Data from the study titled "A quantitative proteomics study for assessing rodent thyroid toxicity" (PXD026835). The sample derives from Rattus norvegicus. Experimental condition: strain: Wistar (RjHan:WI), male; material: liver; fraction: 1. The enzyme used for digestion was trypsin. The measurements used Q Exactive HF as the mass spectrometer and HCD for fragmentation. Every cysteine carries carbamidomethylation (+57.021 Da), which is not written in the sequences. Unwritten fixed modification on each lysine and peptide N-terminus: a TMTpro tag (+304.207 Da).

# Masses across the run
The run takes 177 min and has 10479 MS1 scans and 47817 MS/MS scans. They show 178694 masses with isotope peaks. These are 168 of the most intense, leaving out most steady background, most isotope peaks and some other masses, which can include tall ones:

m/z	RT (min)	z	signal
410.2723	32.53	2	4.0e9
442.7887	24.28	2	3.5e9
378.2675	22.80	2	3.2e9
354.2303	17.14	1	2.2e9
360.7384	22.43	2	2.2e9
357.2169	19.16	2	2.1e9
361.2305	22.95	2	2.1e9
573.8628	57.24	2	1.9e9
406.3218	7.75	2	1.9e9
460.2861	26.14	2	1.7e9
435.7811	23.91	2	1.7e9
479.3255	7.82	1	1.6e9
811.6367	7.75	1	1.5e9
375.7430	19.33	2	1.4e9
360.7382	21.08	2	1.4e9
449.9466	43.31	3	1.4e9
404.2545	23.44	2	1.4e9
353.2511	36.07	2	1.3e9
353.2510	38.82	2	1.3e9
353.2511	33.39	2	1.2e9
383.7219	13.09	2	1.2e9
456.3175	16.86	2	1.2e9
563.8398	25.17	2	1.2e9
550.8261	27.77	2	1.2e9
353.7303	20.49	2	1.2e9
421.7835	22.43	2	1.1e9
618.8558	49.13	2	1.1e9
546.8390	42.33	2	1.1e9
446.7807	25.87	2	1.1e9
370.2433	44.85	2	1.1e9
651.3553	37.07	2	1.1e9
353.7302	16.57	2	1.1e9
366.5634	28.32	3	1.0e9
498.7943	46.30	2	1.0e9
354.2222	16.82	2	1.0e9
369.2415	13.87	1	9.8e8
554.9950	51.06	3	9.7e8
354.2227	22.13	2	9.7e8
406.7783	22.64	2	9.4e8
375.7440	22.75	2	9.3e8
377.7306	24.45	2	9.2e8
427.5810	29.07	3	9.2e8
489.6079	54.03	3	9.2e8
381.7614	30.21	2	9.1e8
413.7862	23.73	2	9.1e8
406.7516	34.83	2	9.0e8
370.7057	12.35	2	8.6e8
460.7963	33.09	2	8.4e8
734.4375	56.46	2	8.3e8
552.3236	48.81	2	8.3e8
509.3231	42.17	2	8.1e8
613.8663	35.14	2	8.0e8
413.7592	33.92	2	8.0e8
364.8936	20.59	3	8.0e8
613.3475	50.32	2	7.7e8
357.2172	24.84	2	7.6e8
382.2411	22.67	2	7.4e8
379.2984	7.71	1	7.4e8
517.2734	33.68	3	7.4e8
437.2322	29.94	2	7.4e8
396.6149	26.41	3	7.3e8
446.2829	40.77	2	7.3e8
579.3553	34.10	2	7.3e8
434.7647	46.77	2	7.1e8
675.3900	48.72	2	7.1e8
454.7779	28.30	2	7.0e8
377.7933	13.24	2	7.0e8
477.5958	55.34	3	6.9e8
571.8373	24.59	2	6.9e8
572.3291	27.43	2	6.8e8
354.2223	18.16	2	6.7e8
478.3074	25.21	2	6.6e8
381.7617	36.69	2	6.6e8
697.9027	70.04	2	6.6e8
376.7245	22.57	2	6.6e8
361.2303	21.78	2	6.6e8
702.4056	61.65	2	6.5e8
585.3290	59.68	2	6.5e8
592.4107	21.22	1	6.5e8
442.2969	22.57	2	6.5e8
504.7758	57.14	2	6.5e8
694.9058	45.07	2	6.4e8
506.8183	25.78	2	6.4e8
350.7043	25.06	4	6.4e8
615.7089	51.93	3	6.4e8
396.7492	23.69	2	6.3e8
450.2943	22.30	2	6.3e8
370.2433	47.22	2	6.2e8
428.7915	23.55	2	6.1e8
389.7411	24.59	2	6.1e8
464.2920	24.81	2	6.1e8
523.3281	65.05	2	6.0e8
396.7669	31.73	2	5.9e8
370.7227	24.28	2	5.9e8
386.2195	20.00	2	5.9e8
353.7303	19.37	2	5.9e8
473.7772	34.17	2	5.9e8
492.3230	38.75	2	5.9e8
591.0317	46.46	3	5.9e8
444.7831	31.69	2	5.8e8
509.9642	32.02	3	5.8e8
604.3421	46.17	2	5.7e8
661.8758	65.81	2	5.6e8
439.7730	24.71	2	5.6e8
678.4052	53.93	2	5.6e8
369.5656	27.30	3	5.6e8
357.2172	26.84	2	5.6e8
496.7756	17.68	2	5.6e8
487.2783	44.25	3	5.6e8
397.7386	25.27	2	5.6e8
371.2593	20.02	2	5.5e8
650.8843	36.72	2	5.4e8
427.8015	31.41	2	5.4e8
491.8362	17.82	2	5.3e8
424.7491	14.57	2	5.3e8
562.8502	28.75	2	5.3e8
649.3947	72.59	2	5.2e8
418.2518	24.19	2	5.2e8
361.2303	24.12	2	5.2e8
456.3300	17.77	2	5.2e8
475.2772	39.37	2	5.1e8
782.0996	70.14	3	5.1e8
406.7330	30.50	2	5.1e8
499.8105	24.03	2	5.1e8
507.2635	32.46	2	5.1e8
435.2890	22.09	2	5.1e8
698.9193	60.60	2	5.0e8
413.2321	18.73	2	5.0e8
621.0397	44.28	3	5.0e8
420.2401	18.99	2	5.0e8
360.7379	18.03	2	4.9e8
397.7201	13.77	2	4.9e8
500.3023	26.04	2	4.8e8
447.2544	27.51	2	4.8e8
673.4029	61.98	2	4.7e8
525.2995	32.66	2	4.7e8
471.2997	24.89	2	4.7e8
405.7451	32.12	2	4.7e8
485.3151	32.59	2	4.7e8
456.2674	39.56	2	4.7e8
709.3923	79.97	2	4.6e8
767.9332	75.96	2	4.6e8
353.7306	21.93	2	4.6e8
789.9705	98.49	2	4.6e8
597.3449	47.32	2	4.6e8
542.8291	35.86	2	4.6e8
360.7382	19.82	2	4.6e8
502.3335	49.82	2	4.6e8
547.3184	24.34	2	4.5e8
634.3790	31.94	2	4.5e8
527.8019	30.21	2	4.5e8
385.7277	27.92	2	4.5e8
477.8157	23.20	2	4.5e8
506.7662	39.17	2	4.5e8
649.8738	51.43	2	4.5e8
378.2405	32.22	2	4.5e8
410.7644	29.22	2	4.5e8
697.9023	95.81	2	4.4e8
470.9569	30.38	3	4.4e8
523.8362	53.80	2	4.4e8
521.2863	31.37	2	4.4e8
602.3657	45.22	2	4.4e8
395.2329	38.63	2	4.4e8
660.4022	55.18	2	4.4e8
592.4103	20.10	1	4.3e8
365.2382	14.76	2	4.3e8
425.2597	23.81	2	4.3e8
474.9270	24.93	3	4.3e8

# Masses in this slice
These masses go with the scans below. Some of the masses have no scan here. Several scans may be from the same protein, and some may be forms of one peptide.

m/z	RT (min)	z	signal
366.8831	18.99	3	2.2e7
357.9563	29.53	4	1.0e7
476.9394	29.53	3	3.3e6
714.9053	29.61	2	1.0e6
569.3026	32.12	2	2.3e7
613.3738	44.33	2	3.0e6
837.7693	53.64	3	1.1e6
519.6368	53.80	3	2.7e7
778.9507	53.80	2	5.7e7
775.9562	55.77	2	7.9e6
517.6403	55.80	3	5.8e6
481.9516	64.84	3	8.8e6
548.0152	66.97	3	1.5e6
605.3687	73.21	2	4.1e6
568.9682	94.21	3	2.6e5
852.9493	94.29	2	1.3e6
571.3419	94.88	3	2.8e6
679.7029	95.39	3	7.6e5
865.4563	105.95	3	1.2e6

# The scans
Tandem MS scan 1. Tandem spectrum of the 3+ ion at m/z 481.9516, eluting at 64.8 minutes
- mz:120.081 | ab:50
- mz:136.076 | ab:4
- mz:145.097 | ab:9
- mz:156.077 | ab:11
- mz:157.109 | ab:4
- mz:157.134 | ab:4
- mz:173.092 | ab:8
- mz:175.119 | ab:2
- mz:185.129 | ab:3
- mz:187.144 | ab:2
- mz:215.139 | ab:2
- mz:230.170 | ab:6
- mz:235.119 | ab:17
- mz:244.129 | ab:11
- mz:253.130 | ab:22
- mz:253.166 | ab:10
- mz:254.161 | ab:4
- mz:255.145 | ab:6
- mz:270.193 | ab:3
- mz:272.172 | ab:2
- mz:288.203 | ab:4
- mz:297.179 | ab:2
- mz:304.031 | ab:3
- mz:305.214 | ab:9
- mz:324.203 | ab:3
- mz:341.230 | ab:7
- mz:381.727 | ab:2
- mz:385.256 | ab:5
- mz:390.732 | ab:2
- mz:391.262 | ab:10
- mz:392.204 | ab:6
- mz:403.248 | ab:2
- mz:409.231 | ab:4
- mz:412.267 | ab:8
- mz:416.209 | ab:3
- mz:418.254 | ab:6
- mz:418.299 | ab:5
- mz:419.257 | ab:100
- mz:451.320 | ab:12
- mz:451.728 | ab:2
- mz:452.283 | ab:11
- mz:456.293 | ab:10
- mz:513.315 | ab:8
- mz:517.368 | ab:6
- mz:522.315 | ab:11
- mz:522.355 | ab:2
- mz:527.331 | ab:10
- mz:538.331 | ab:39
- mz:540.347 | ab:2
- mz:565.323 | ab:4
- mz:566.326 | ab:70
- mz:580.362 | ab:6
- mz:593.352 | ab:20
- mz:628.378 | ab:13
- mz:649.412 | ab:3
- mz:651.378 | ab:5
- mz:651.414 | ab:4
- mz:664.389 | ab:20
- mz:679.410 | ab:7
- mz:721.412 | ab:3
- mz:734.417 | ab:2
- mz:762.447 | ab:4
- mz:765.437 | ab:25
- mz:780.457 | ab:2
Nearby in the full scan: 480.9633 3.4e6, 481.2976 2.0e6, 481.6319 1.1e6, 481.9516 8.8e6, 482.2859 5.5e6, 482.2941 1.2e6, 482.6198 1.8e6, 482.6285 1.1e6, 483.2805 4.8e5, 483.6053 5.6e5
Ions assigned: y1+ +H 156.08, y2+ +P 253.13, y3+ +R 409.23, y4+ +I 522.32, y5+ +A 593.35, y5++ 297.18, y6+ +A 664.39, y7+ +T 765.44, b1+ +N 419.26, b2+ +F 566.33, b3+ +L 679.41, b4+ +T 780.46, y2-H2O+ 235.12, y3-NH3+ 392.20, b4-H2O+ 762.45, a1+ 391.26, a2+ 538.33, a3+ 651.41, int(TA-CO) 145.10, int(AI-CO) 157.13, int(TA) 173.09, int(AI) 185.13, int(LT-CO) 187.14, int(LT) 215.14, int(TAA) 244.13, int(RP) 254.16, int(IR) 270.19, int(AIR) 341.23, int(AAIR) 412.27, immonium F 120.08, intact tag 305.21
Peptide call: NFLTAAIRPH (confidence 0.99)

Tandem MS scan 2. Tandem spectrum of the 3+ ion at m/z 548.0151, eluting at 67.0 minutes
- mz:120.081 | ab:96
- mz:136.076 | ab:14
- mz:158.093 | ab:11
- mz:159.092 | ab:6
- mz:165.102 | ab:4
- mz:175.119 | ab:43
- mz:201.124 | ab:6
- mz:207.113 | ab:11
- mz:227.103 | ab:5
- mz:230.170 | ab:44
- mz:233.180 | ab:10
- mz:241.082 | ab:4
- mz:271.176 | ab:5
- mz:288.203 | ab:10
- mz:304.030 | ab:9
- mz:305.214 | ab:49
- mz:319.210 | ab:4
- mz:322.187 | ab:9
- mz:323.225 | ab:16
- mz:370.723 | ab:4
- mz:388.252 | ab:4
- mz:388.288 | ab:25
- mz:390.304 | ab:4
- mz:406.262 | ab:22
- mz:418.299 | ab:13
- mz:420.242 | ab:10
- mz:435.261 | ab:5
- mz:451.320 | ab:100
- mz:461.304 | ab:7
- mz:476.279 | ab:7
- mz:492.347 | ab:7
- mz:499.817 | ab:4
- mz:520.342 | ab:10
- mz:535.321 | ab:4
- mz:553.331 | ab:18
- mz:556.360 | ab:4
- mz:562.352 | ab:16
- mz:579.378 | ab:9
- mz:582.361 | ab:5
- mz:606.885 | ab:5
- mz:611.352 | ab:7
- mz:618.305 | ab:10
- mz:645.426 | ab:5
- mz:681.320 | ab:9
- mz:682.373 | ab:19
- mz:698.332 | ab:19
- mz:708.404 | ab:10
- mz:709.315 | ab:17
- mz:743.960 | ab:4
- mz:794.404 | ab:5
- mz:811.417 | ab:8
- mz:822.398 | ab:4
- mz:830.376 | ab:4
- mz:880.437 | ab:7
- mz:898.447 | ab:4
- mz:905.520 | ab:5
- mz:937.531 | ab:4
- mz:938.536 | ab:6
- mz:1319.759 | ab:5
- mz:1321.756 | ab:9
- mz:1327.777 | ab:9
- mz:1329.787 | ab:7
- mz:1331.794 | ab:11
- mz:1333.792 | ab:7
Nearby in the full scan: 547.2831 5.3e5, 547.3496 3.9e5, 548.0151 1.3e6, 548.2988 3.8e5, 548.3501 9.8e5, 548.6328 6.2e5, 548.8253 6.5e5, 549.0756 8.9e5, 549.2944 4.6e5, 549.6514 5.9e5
Ions assigned: y1+ +R 175.12, y2+ +I 288.20, y8+ 905.52, b3++ +KNF 499.82, b4++ +L 556.36, b5++ +T 606.89, y1-NH3+ 158.09, y2-NH3+ 271.18, immonium F 120.08, intact tag 305.21
Peptide call: KNFLTAAIR (confidence 0.85); or another sequence or form (confidence 0.15)

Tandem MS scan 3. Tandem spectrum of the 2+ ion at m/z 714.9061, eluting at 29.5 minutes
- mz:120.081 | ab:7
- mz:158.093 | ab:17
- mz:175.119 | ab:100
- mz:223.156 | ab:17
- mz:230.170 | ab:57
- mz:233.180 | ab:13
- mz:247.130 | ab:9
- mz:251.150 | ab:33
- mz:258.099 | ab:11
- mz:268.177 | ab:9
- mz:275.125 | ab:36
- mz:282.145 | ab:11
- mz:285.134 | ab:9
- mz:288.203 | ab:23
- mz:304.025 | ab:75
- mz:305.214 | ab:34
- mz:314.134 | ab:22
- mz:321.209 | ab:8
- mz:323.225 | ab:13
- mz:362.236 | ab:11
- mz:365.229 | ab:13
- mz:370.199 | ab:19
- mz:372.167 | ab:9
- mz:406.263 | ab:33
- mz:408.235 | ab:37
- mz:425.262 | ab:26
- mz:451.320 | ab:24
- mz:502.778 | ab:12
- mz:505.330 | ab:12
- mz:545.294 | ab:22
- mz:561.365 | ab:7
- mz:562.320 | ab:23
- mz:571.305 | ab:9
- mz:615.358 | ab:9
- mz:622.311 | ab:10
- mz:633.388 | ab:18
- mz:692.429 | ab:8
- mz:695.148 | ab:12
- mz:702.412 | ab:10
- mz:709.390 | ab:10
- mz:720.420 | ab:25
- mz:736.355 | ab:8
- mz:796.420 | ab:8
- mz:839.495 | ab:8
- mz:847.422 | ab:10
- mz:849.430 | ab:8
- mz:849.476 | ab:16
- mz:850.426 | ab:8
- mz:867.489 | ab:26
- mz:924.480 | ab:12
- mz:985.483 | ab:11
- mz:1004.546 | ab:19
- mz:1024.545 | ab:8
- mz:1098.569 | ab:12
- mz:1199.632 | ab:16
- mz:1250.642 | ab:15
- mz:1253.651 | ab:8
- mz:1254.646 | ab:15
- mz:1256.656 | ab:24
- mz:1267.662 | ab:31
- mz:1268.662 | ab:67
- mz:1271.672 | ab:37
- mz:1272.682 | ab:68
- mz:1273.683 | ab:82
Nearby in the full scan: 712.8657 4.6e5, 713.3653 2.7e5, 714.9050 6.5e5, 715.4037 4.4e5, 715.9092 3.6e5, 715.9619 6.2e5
Ions assigned: y1+ +R 175.12, y2+ +L 288.20, y3+ +H 425.26, y4+ +H 562.32, y5+ +F 709.39, y6+ +S 796.42, y7+ +Q 924.48, b1+ +T 406.26, b2+ +V 505.33, b3+ +Q 633.39, b4+ +S 720.42, b5+ +F 867.49, b6+ +H 1004.55, b6++ 502.78, b7++ +H 571.31, y1-NH3+ 158.09, y3-NH3+ 408.24, y4-NH3+ 545.29, b4-H2O+ 702.41, b5-H2O+ 849.48, a4+ 692.43, a5+ 839.50, int(SFH) 372.17, immonium F 120.08, intact tag 305.21
Peptide call: TVQSFHHLR (confidence 0.99)

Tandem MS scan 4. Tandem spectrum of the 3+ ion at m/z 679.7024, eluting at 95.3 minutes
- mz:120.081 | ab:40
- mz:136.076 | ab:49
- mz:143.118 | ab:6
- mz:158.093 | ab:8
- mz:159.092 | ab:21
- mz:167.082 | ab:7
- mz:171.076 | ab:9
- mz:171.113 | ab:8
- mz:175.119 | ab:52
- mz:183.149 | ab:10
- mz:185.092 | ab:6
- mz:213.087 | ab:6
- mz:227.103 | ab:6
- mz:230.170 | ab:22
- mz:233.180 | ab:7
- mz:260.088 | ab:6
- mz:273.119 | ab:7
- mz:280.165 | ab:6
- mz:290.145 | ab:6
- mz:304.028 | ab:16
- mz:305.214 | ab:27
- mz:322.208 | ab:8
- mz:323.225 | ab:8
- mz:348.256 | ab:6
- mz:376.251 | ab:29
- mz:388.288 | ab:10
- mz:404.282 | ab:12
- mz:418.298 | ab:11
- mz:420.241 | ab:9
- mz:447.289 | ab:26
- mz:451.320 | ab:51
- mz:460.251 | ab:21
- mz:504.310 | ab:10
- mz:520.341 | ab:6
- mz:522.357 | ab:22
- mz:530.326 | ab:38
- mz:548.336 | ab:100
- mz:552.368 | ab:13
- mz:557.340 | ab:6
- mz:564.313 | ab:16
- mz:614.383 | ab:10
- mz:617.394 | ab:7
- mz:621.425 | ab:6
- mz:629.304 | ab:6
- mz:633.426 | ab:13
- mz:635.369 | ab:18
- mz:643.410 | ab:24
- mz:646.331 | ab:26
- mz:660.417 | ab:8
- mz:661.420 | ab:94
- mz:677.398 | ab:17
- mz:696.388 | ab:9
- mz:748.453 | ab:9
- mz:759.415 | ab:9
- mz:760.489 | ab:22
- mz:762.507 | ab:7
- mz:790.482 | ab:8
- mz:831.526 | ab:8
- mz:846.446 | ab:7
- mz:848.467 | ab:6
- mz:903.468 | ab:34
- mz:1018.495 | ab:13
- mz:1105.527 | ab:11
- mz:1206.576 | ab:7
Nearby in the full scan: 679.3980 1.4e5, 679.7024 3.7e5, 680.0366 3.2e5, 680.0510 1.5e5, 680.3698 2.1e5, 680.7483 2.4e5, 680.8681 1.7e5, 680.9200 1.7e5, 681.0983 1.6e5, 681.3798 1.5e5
Ions assigned: y1+ +R 175.12, y2+ +D 290.15, y4+ +GL 460.25, y5+ +W 646.33, y6+ +L 759.42, y7+ +S 846.45, y8+ +G 903.47, y9+ +D 1018.50, y10+ +S 1105.53, y11+ +T 1206.58, b1+ +A 376.25, b2+ +A 447.29, b3+ +T 548.34, b4+ +I 661.42, b5+ +V 760.49, b6+ +A 831.53, y1-NH3+ 158.09, y2-NH3+ 273.12, y5-NH3+ 629.30, b3-H2O+ 530.33, b4-H2O+ 643.41, a1+ 348.26, a3+ 520.34, a4+ 633.43, int(VA-CO) 143.12, int(VA) 171.11, int(SDG) 260.09, immonium W 159.09, intact tag 305.21
Peptide call: AATIVATSDGSLWGLDR (confidence 0.99)

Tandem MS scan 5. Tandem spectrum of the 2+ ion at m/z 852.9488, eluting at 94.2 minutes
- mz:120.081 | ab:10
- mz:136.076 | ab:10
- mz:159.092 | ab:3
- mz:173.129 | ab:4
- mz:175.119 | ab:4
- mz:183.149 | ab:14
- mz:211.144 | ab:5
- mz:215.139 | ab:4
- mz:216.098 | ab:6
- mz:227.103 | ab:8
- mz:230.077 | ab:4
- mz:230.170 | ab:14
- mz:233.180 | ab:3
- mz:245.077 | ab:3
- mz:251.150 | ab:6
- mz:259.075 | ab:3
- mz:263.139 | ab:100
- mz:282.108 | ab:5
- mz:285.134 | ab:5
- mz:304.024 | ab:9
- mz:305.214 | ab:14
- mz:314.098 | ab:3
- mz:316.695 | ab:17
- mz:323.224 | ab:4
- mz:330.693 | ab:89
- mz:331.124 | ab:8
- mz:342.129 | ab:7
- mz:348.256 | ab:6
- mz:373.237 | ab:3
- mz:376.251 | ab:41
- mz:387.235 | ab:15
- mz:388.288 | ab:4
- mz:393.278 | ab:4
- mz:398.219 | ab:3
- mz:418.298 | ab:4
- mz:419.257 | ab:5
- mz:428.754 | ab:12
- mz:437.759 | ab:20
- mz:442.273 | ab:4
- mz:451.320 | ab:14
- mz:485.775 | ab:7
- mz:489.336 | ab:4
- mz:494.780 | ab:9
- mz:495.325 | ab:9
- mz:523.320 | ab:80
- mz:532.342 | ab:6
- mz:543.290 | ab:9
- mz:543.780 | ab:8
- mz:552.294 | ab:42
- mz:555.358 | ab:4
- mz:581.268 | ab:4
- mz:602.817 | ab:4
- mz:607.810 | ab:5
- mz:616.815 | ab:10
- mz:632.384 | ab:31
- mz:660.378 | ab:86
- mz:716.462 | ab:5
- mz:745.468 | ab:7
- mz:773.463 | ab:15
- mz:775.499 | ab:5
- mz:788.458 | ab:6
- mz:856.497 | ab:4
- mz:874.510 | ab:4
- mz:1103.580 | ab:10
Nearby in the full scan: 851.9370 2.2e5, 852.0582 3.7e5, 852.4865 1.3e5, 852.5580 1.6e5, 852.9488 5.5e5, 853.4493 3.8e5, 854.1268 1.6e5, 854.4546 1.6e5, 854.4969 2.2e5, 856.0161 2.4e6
Ions assigned: y2+ +PF 263.14, b1+ +A 376.25, b2+ +F 523.32, b3+ +H 660.38, b4+ +I 773.46, b5+ +T 874.51, b6++ +N 494.78, b7+ +D 1103.58, b7++ 552.29, b8++ +E 616.82, b5-H2O+ 856.50, b6-H2O++ 485.78, b7-H2O++ 543.29, b7-NH3++ 543.78, b8-H2O++ 607.81, a1+ 348.26, a2+ 495.33, a3+ 632.38, a4+ 745.47, int(PI-CO) 183.15, int(PI) 211.14, int(IT) 215.14, int(TN) 216.10, int(EP) 227.10, int(ND) 230.08, int(DE) 245.08, int(HI) 251.15, int(FH) 285.13, int(TND) 331.12, int(DEP) 342.13, int(FHI) 398.22, immonium F 120.08, intact tag 305.21
Peptide call: AFHITNDEPIPF (confidence 0.99)

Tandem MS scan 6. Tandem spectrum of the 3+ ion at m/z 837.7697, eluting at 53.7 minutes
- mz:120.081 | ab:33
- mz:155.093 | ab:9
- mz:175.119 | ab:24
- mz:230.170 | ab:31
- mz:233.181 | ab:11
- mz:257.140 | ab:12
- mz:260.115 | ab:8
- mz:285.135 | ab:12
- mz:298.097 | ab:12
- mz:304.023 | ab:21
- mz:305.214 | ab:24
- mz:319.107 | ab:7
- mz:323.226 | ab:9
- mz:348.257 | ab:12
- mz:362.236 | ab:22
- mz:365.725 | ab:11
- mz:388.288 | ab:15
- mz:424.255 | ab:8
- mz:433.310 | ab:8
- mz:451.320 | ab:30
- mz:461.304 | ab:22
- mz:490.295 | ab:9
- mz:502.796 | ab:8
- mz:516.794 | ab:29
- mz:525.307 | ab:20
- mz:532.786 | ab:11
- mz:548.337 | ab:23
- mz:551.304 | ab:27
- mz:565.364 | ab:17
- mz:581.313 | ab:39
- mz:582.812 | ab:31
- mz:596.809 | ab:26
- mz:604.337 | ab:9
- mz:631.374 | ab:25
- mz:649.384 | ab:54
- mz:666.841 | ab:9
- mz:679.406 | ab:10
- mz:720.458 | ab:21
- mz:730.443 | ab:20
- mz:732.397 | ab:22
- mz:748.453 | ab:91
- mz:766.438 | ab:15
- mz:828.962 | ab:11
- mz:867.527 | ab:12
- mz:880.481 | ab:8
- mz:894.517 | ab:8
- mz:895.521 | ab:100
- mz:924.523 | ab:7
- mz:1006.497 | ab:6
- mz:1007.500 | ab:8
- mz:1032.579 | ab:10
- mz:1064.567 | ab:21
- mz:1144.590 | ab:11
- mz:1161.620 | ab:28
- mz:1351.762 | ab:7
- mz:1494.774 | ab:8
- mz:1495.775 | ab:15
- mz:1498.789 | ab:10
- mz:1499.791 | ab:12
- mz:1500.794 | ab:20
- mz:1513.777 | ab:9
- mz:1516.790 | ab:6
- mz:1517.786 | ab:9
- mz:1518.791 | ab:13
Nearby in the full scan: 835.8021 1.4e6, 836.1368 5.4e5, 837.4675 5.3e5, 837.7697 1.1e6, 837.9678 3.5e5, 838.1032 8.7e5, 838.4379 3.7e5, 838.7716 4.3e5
Ions assigned: y1+ +K 451.32, y2+ +N 565.36, y3+ +N 679.41, y4+ +S 766.44, y5+ +N 880.48, y7+ +PS 1064.57, y7++ 532.79, y8+ +P 1161.62, y8++ 581.31, b1+ +G 362.24, b2+ +V 461.30, b3+ +S 548.34, b4+ +T 649.38, b5+ +V 748.45, b6+ +F 895.52, b7+ +H 1032.58, b7++ 516.79, b8++ +C 596.81, y8-NH3+ 1144.59, b4-H2O+ 631.37, b5-H2O+ 730.44, b10-H2O++ 666.84, a2+ 433.31, a5+ 720.46, a6+ 867.53, int(FH-CO) 257.14, int(FH) 285.14, int(HC) 298.10, int(CAS) 319.11, immonium F 120.08, intact tag 305.21
Peptide call: GVSTVFHCASPPSNSNNK (confidence 0.99)

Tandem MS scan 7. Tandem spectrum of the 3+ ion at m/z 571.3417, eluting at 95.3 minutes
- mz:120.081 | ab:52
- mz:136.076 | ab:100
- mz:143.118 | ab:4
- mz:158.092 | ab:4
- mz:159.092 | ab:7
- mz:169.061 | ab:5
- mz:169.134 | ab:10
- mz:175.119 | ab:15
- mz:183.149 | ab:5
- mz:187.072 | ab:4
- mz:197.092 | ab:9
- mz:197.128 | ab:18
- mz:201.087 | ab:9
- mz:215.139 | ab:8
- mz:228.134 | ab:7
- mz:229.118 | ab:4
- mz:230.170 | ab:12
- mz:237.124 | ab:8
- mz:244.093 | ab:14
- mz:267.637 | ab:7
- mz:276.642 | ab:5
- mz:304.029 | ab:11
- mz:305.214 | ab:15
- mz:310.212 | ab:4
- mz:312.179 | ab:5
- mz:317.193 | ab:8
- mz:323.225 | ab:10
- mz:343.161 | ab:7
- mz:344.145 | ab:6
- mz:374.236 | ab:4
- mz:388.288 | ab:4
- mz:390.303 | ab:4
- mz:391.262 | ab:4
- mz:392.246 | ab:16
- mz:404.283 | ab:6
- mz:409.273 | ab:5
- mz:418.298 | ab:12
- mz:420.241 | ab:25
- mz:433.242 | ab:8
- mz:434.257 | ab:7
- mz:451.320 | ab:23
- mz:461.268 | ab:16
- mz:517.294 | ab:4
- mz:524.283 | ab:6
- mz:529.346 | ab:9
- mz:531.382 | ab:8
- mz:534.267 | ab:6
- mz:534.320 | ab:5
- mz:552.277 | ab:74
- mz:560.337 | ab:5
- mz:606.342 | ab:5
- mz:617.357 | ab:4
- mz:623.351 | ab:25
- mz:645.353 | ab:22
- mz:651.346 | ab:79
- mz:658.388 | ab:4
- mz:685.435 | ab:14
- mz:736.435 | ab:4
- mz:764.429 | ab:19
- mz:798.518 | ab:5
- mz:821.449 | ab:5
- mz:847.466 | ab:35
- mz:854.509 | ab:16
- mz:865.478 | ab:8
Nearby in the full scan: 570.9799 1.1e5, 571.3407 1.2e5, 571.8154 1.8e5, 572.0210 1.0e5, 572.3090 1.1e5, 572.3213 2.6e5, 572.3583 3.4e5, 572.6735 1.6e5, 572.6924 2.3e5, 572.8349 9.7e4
Ions assigned: y1+ +R 175.12, y3+ +AA 317.19, y6+ +LID 658.39, y8+ +PV 854.51, b1+ +D 420.24, b2+ +P 517.29, b3+ +Q 645.35, y1-NH3+ 158.09, a1+ 392.25, a3+ 617.36, intact tag 305.21
Peptide call: DPQLVPVLIDAAR selected as M+1 (confidence 0.75); or another sequence or form (confidence 0.25)

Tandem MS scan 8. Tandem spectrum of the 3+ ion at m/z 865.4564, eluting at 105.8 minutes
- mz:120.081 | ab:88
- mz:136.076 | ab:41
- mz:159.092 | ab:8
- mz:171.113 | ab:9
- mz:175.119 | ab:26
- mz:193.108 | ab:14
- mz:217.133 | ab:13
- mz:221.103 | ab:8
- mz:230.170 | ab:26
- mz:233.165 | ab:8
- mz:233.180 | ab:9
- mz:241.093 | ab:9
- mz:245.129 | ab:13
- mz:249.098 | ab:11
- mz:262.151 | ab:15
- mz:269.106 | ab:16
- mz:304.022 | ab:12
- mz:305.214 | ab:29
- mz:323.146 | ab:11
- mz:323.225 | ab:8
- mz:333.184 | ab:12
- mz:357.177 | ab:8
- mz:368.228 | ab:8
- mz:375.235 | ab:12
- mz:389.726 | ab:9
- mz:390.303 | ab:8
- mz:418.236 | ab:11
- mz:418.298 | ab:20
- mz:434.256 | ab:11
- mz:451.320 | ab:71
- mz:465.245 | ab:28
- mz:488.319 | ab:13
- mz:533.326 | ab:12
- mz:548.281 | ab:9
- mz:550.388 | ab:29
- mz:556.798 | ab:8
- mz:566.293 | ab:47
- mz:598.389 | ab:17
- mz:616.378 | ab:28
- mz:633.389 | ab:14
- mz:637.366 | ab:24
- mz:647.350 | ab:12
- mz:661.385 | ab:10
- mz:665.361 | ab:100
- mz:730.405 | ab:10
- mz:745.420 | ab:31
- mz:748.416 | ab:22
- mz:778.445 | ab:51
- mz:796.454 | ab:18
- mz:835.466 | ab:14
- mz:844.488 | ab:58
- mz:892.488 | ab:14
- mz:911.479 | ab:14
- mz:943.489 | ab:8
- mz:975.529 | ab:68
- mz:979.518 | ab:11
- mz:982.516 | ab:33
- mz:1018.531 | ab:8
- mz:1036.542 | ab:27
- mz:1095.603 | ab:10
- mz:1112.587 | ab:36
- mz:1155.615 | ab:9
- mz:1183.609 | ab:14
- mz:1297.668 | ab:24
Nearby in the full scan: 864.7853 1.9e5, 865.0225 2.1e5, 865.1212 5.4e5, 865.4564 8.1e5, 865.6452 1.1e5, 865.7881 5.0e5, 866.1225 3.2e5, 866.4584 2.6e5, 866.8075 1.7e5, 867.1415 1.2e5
Ions assigned: y1+ +R 175.12, y2+ +S 262.15, y3+ +L 375.24, y4+ +L 488.32, y5+ +Q 616.38, y6+ +E 745.42, y7+ +V 844.49, y8+ +M 975.53, y9+ +H 1112.59, y9++ 556.80, y11+ +GQ 1297.67, b1+ +C 465.25, b2+ +T 566.29, b3+ +V 665.36, b4+ +I 778.45, b5+ +G 835.47, b6+ +G 892.49, b7+ +S 979.52, b8+ +G 1036.54, b9+ +F 1183.61, b2-H2O+ 548.28, b3-H2O+ 647.35, b8-H2O+ 1018.53, a3+ 637.37, a9+ 1155.62, int(IG) 171.11, int(HM) 269.11, int(GQH) 323.15, int(VEQ) 357.18, immonium F 120.08, intact tag 305.21
Peptide call: CTVIGGSGFLGQHMVEQLLSR selected as M+1 (confidence 0.99)

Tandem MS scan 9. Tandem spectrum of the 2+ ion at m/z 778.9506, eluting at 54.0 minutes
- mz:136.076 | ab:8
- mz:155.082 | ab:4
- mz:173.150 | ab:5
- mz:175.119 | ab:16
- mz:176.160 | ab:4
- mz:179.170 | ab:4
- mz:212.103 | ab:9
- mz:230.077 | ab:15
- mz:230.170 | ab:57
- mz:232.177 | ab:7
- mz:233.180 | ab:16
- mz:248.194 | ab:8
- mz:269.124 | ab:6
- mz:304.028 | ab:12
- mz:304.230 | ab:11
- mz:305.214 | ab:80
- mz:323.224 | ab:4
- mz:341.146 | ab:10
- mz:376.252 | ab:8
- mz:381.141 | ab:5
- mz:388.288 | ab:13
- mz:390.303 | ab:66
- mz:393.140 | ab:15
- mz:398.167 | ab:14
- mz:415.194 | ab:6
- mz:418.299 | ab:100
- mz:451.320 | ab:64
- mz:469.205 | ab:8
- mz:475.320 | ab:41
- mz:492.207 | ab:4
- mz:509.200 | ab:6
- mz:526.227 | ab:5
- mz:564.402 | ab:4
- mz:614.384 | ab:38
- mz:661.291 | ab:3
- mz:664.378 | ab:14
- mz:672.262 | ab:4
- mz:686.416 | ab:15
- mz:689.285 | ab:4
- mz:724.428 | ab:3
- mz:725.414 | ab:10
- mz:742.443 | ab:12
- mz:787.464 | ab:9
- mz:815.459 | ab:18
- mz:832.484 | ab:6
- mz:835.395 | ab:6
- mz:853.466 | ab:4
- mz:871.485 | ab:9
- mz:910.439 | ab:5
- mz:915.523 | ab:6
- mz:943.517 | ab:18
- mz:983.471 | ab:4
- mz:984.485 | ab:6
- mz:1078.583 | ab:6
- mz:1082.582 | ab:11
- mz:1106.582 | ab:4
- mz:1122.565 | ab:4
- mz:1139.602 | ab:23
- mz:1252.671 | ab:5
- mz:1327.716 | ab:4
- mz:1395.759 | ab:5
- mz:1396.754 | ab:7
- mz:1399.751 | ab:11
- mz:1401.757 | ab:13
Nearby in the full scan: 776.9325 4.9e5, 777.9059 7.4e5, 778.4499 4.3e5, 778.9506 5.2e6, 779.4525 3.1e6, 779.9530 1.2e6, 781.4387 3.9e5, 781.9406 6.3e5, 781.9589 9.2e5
Ions assigned: y1+ +K 451.32, y2+ +Y 614.38, y3+ +Q 742.44, y4+ +E 871.49, y6+ +PN 1082.58, y7+ +G 1139.60, b1+ +L 418.30, b2+ +G 475.32, b4+ +PN 686.42, b5+ +E 815.46, b6+ +Q 943.52, b7+ +Y 1106.58, y3-H2O+ 724.43, y3-NH3+ 725.41, a1+ 390.30, a5+ 787.46, a6+ 915.52, a7+ 1078.58, int(GP) 155.08, int(PN) 212.10, int(GPN) 269.12, int(PNE) 341.15, int(GPNE) 398.17, int(PNEQ) 469.21, immonium Y 136.08, intact tag 305.21
Peptide call: LGPNEQYK (confidence 0.99)

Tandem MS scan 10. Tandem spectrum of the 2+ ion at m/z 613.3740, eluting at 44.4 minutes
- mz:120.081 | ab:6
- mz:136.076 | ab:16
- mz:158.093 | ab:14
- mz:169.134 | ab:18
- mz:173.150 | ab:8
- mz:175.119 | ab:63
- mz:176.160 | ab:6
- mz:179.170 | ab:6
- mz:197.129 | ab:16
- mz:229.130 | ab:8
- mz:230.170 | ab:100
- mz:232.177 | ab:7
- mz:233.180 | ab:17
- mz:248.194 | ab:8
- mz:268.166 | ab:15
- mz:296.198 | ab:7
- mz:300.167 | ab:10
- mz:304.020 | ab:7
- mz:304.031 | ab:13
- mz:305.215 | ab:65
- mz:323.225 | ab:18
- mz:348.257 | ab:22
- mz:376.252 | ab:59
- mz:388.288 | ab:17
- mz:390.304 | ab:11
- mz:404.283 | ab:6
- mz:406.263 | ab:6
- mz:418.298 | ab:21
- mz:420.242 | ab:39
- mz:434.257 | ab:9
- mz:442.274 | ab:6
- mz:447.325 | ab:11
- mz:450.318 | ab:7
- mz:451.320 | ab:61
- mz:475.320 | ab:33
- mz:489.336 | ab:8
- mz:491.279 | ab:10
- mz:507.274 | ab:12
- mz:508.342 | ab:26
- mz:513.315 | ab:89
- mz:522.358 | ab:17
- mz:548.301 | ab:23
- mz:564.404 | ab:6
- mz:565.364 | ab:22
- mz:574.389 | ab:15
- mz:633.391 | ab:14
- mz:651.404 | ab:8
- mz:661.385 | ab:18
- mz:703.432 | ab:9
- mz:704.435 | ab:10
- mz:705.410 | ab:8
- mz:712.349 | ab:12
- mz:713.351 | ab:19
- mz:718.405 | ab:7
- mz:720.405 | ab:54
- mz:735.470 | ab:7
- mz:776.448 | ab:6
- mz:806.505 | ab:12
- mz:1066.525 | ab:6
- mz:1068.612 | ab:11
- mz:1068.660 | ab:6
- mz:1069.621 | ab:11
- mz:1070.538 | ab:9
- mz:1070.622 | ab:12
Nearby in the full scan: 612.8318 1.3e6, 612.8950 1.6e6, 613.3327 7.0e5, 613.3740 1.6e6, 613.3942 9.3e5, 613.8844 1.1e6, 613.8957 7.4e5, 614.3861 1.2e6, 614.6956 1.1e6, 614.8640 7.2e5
Ions assigned: y1+ +K 451.32, y2+ +G 508.34, y3+ +G 565.36, y5+ +GL 735.47, y6+ +A 806.51, b1+ +D 420.24, b2+ +A 491.28, b3+ +G 548.30, b4+ +L 661.39, b5+ +G 718.41, a4+ 633.39, intact tag 305.22
Peptide call: DAGLGGK (confidence 0.99)

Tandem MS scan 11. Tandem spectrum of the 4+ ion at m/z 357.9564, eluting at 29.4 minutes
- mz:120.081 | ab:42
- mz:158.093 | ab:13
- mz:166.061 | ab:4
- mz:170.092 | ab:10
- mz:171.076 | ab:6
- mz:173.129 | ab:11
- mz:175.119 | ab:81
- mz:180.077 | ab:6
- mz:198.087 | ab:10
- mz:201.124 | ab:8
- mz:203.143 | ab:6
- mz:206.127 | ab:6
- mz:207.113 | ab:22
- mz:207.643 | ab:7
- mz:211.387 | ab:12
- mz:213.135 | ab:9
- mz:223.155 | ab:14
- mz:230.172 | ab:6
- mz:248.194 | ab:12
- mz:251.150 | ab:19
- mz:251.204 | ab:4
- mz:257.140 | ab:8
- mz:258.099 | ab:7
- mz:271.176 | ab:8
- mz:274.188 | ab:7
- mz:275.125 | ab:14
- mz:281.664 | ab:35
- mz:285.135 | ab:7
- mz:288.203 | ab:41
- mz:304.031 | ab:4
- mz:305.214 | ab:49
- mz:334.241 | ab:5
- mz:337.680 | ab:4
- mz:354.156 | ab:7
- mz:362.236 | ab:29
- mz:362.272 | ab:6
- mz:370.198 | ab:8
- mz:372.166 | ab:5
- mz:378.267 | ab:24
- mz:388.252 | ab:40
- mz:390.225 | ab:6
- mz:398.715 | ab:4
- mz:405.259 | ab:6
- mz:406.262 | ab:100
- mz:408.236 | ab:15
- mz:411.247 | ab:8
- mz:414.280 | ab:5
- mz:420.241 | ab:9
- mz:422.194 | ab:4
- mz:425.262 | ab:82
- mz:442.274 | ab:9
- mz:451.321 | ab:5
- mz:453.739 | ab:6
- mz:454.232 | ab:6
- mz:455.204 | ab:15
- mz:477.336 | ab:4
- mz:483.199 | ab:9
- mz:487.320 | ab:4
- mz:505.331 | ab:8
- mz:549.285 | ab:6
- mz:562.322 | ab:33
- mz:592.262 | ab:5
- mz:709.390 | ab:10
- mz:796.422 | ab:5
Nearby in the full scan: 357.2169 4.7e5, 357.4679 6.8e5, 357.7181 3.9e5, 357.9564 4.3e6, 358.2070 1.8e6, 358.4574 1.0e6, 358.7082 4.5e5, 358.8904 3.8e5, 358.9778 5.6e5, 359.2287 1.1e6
The same neutral mass as scan 3, at another charge and at about the same time. Recurring here: that scan's b1+, b2+, y1+, y2+, y3+, y4+, y5+ and y6+.
Ions assigned: y1+ +R 175.12, y2+ +L 288.20, y3+ +H 425.26, y3++ 213.14, y4+ +H 562.32, y4++ 281.66, y5+ +F 709.39, y6+ +S 796.42, y6++ 398.72, b1+ +T 406.26, b2+ +V 505.33, y1-NH3+ 158.09, y2-NH3+ 271.18, y3-NH3+ 408.24, y7-H2O++ 453.74, y7-NH3++ 454.23, b2-H2O+ 487.32, a1+ 378.27, a2+ 477.34, int(HL-CO) 223.16, int(HL) 251.15, int(FH-CO) 257.14, int(HH) 275.13, int(FH) 285.14, int(SFH-H2O) 354.16, int(SFH) 372.17, int(FHH) 422.19, immonium F 120.08, intact tag 305.21
Peptide call: TVQSFHHLR (confidence 0.99)

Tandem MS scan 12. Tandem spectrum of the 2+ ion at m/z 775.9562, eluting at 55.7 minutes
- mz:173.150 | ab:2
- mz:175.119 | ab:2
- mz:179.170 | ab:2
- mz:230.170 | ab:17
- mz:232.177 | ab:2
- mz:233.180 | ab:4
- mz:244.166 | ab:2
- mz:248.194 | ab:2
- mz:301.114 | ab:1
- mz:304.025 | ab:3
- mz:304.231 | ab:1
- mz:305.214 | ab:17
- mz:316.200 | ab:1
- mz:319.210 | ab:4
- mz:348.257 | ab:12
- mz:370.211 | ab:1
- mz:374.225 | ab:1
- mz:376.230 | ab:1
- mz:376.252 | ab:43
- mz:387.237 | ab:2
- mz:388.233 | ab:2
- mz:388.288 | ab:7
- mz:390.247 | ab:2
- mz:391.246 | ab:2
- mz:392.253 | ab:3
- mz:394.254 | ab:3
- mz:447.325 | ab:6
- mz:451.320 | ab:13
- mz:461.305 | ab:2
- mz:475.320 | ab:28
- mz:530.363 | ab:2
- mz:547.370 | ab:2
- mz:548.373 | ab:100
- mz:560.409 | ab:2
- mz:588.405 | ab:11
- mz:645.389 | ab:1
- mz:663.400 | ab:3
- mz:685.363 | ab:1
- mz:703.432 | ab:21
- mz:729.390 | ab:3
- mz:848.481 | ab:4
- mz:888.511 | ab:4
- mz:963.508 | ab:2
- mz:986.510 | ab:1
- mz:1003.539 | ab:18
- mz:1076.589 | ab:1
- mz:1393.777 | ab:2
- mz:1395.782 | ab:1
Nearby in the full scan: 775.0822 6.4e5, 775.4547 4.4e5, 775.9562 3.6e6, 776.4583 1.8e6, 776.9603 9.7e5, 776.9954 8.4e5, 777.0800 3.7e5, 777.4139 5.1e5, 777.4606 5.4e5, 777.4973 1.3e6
Ions assigned: y1+ +K 451.32, y2+ +P 548.37, y3+ +D 663.40, y5+ +AN 848.48, y6+ +D 963.51, y7+ +L 1076.59, b1+ +A 376.25, b2+ +V 475.32, b3+ +L 588.41, b4+ +D 703.43, b6+ +AN 888.51, b7+ +D 1003.54, y2-H2O+ 530.36, y3-H2O+ 645.39, b7-NH3+ 986.51, a1+ 348.26, a2+ 447.33, a3+ 560.41, int(DAN) 301.11, intact tag 305.21
Peptide call: AVLDANDPK (confidence 0.99)

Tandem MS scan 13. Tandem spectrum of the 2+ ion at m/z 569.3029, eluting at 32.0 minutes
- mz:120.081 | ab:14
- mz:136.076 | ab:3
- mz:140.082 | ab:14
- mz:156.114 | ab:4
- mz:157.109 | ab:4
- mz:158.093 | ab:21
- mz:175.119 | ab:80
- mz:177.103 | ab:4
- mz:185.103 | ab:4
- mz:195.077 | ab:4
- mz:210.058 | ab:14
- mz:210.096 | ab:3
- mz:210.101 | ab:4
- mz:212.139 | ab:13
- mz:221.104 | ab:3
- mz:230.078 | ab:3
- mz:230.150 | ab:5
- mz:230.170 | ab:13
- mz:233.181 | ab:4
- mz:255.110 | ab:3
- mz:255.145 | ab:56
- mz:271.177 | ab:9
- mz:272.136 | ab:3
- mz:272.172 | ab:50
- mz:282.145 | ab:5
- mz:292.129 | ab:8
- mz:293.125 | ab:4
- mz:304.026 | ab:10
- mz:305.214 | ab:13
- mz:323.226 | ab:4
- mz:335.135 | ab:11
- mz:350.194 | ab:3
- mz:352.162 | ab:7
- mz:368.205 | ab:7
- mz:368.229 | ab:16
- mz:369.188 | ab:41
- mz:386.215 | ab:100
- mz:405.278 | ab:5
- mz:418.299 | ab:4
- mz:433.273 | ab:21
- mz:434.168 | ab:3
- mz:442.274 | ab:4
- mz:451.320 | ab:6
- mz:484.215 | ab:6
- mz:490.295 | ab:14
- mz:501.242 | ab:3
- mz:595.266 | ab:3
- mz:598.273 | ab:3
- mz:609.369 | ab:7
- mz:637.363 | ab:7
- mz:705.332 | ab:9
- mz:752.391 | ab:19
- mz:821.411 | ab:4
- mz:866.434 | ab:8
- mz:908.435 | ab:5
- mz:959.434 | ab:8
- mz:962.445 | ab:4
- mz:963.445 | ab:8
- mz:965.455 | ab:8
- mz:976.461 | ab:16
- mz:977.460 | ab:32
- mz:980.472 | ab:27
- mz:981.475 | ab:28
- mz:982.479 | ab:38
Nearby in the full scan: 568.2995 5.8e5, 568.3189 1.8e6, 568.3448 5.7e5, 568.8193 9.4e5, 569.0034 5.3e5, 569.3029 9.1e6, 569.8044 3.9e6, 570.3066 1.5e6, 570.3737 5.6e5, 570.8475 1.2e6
Ions assigned: y1+ +R 175.12, y2+ +P 272.17, y3+ +N 386.22, y4+ +D 501.24, y6+ +GF 705.33, b1+ +Q 433.27, b2+ +G 490.30, b3+ +F 637.36, b4+ +D 752.39, b5+ +N 866.43, y1-H2O+ 157.11, y1-NH3+ 158.09, y2-NH3+ 255.15, y3-H2O+ 368.21, y3-NH3+ 369.19, y4-NH3+ 484.22, a1+ 405.28, a3+ 609.37, int(DN) 230.08, int(GFDN) 434.17, immonium F 120.08, intact tag 305.21
Peptide call: QGFDNPR (confidence 0.99)

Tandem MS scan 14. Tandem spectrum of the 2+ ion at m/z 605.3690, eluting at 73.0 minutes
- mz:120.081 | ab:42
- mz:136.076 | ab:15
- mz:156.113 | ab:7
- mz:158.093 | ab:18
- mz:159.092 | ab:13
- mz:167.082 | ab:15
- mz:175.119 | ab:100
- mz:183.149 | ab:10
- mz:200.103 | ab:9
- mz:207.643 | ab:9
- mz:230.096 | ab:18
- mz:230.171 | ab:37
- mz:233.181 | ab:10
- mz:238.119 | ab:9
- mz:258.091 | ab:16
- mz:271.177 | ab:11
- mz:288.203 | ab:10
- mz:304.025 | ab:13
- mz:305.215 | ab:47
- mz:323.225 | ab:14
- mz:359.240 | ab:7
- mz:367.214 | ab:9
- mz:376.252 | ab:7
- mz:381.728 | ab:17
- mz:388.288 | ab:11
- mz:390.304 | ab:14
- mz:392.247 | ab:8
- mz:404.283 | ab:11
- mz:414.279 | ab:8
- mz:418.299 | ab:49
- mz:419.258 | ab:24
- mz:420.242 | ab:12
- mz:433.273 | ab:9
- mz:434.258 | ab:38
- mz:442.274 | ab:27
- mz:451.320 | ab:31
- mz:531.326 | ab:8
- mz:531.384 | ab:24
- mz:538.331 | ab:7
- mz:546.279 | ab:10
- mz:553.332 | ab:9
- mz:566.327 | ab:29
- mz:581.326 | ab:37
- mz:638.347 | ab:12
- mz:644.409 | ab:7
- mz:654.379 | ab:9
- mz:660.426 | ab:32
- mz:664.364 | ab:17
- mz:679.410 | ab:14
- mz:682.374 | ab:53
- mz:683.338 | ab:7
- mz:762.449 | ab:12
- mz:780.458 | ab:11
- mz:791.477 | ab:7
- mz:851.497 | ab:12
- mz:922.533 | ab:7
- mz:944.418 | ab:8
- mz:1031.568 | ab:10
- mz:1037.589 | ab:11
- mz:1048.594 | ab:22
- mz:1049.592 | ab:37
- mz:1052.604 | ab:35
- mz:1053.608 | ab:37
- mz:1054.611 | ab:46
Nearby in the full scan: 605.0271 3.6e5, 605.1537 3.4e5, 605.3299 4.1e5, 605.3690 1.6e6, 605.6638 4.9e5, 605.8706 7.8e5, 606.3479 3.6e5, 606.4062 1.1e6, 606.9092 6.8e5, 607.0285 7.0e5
Compared with scan 1, the neutral mass is about 234.11 Da lighter. The peaks in common include scan 1's b1+, b2+, b3+ and b4+. Shifted by that mass: scan 1's y3+ to 175.12 (y1+ here), y4+ to 288.20 (y2+ here), y5+ to 359.24 (y3+ here), y7+ to 531.33 (y5+ here).
Ions assigned: y1+ +R 175.12, y2+ +I 288.20, y3+ +A 359.24, y5+ +TA 531.33, y6+ +L 644.41, y7+ +F 791.48, b1+ +N 419.26, b2+ +F 566.33, b3+ +L 679.41, b4+ +T 780.46, b5+ +A 851.50, b6+ +A 922.53, y1-NH3+ 158.09, y2-NH3+ 271.18, b4-H2O+ 762.45, a2+ 538.33, immonium F 120.08, intact tag 305.22
Peptide call: NFLTAAIR (confidence 0.99)

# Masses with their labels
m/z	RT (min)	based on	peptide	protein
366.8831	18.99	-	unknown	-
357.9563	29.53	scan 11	TVQSFHHLR	Nsdhl
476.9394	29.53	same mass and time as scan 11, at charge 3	TVQSFHHLR	Nsdhl
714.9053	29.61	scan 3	TVQSFHHLR	Nsdhl
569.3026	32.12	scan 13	QGFDNPR	Nsdhl
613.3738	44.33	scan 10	DAGLGGK	Nsdhl
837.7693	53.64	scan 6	GVSTVFHCASPPSNSNNK	Nsdhl
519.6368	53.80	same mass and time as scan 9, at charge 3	LGPNEQYK	Ndufa4
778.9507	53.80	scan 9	LGPNEQYK	Ndufa4
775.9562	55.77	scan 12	AVLDANDPK	Nsdhl
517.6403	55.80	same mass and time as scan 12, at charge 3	AVLDANDPK	Nsdhl
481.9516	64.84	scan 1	NFLTAAIRPH	Nsdhl
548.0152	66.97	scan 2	KNFLTAAIR	Nsdhl
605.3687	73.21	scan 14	NFLTAAIR	Nsdhl
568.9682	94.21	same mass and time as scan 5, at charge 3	AFHITNDEPIPF	Nsdhl
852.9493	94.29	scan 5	AFHITNDEPIPF	Nsdhl
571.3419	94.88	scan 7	DPQLVPVLIDAAR selected as M+1 (uncertain)	Nsdhl, if the peptide is right
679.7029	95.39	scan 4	AATIVATSDGSLWGLDR	Prkar2a
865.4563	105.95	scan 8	CTVIGGSGFLGQHMVEQLLSR selected as M+1	Nsdhl

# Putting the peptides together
- Scans 1, 2, 3, 5, 6, 8, 10, 11, 12, 13 and 14: 10 peptides of Sterol-4-alpha-carboxylate 3-dehydrogenase, decarboxylating (Nsdhl, Q5PPL3). These scans cover residues 29-49, 60-66, 86-103, 171-190, 246-264 and 351-359 of its 362 residues. Scan 7 may belong here too.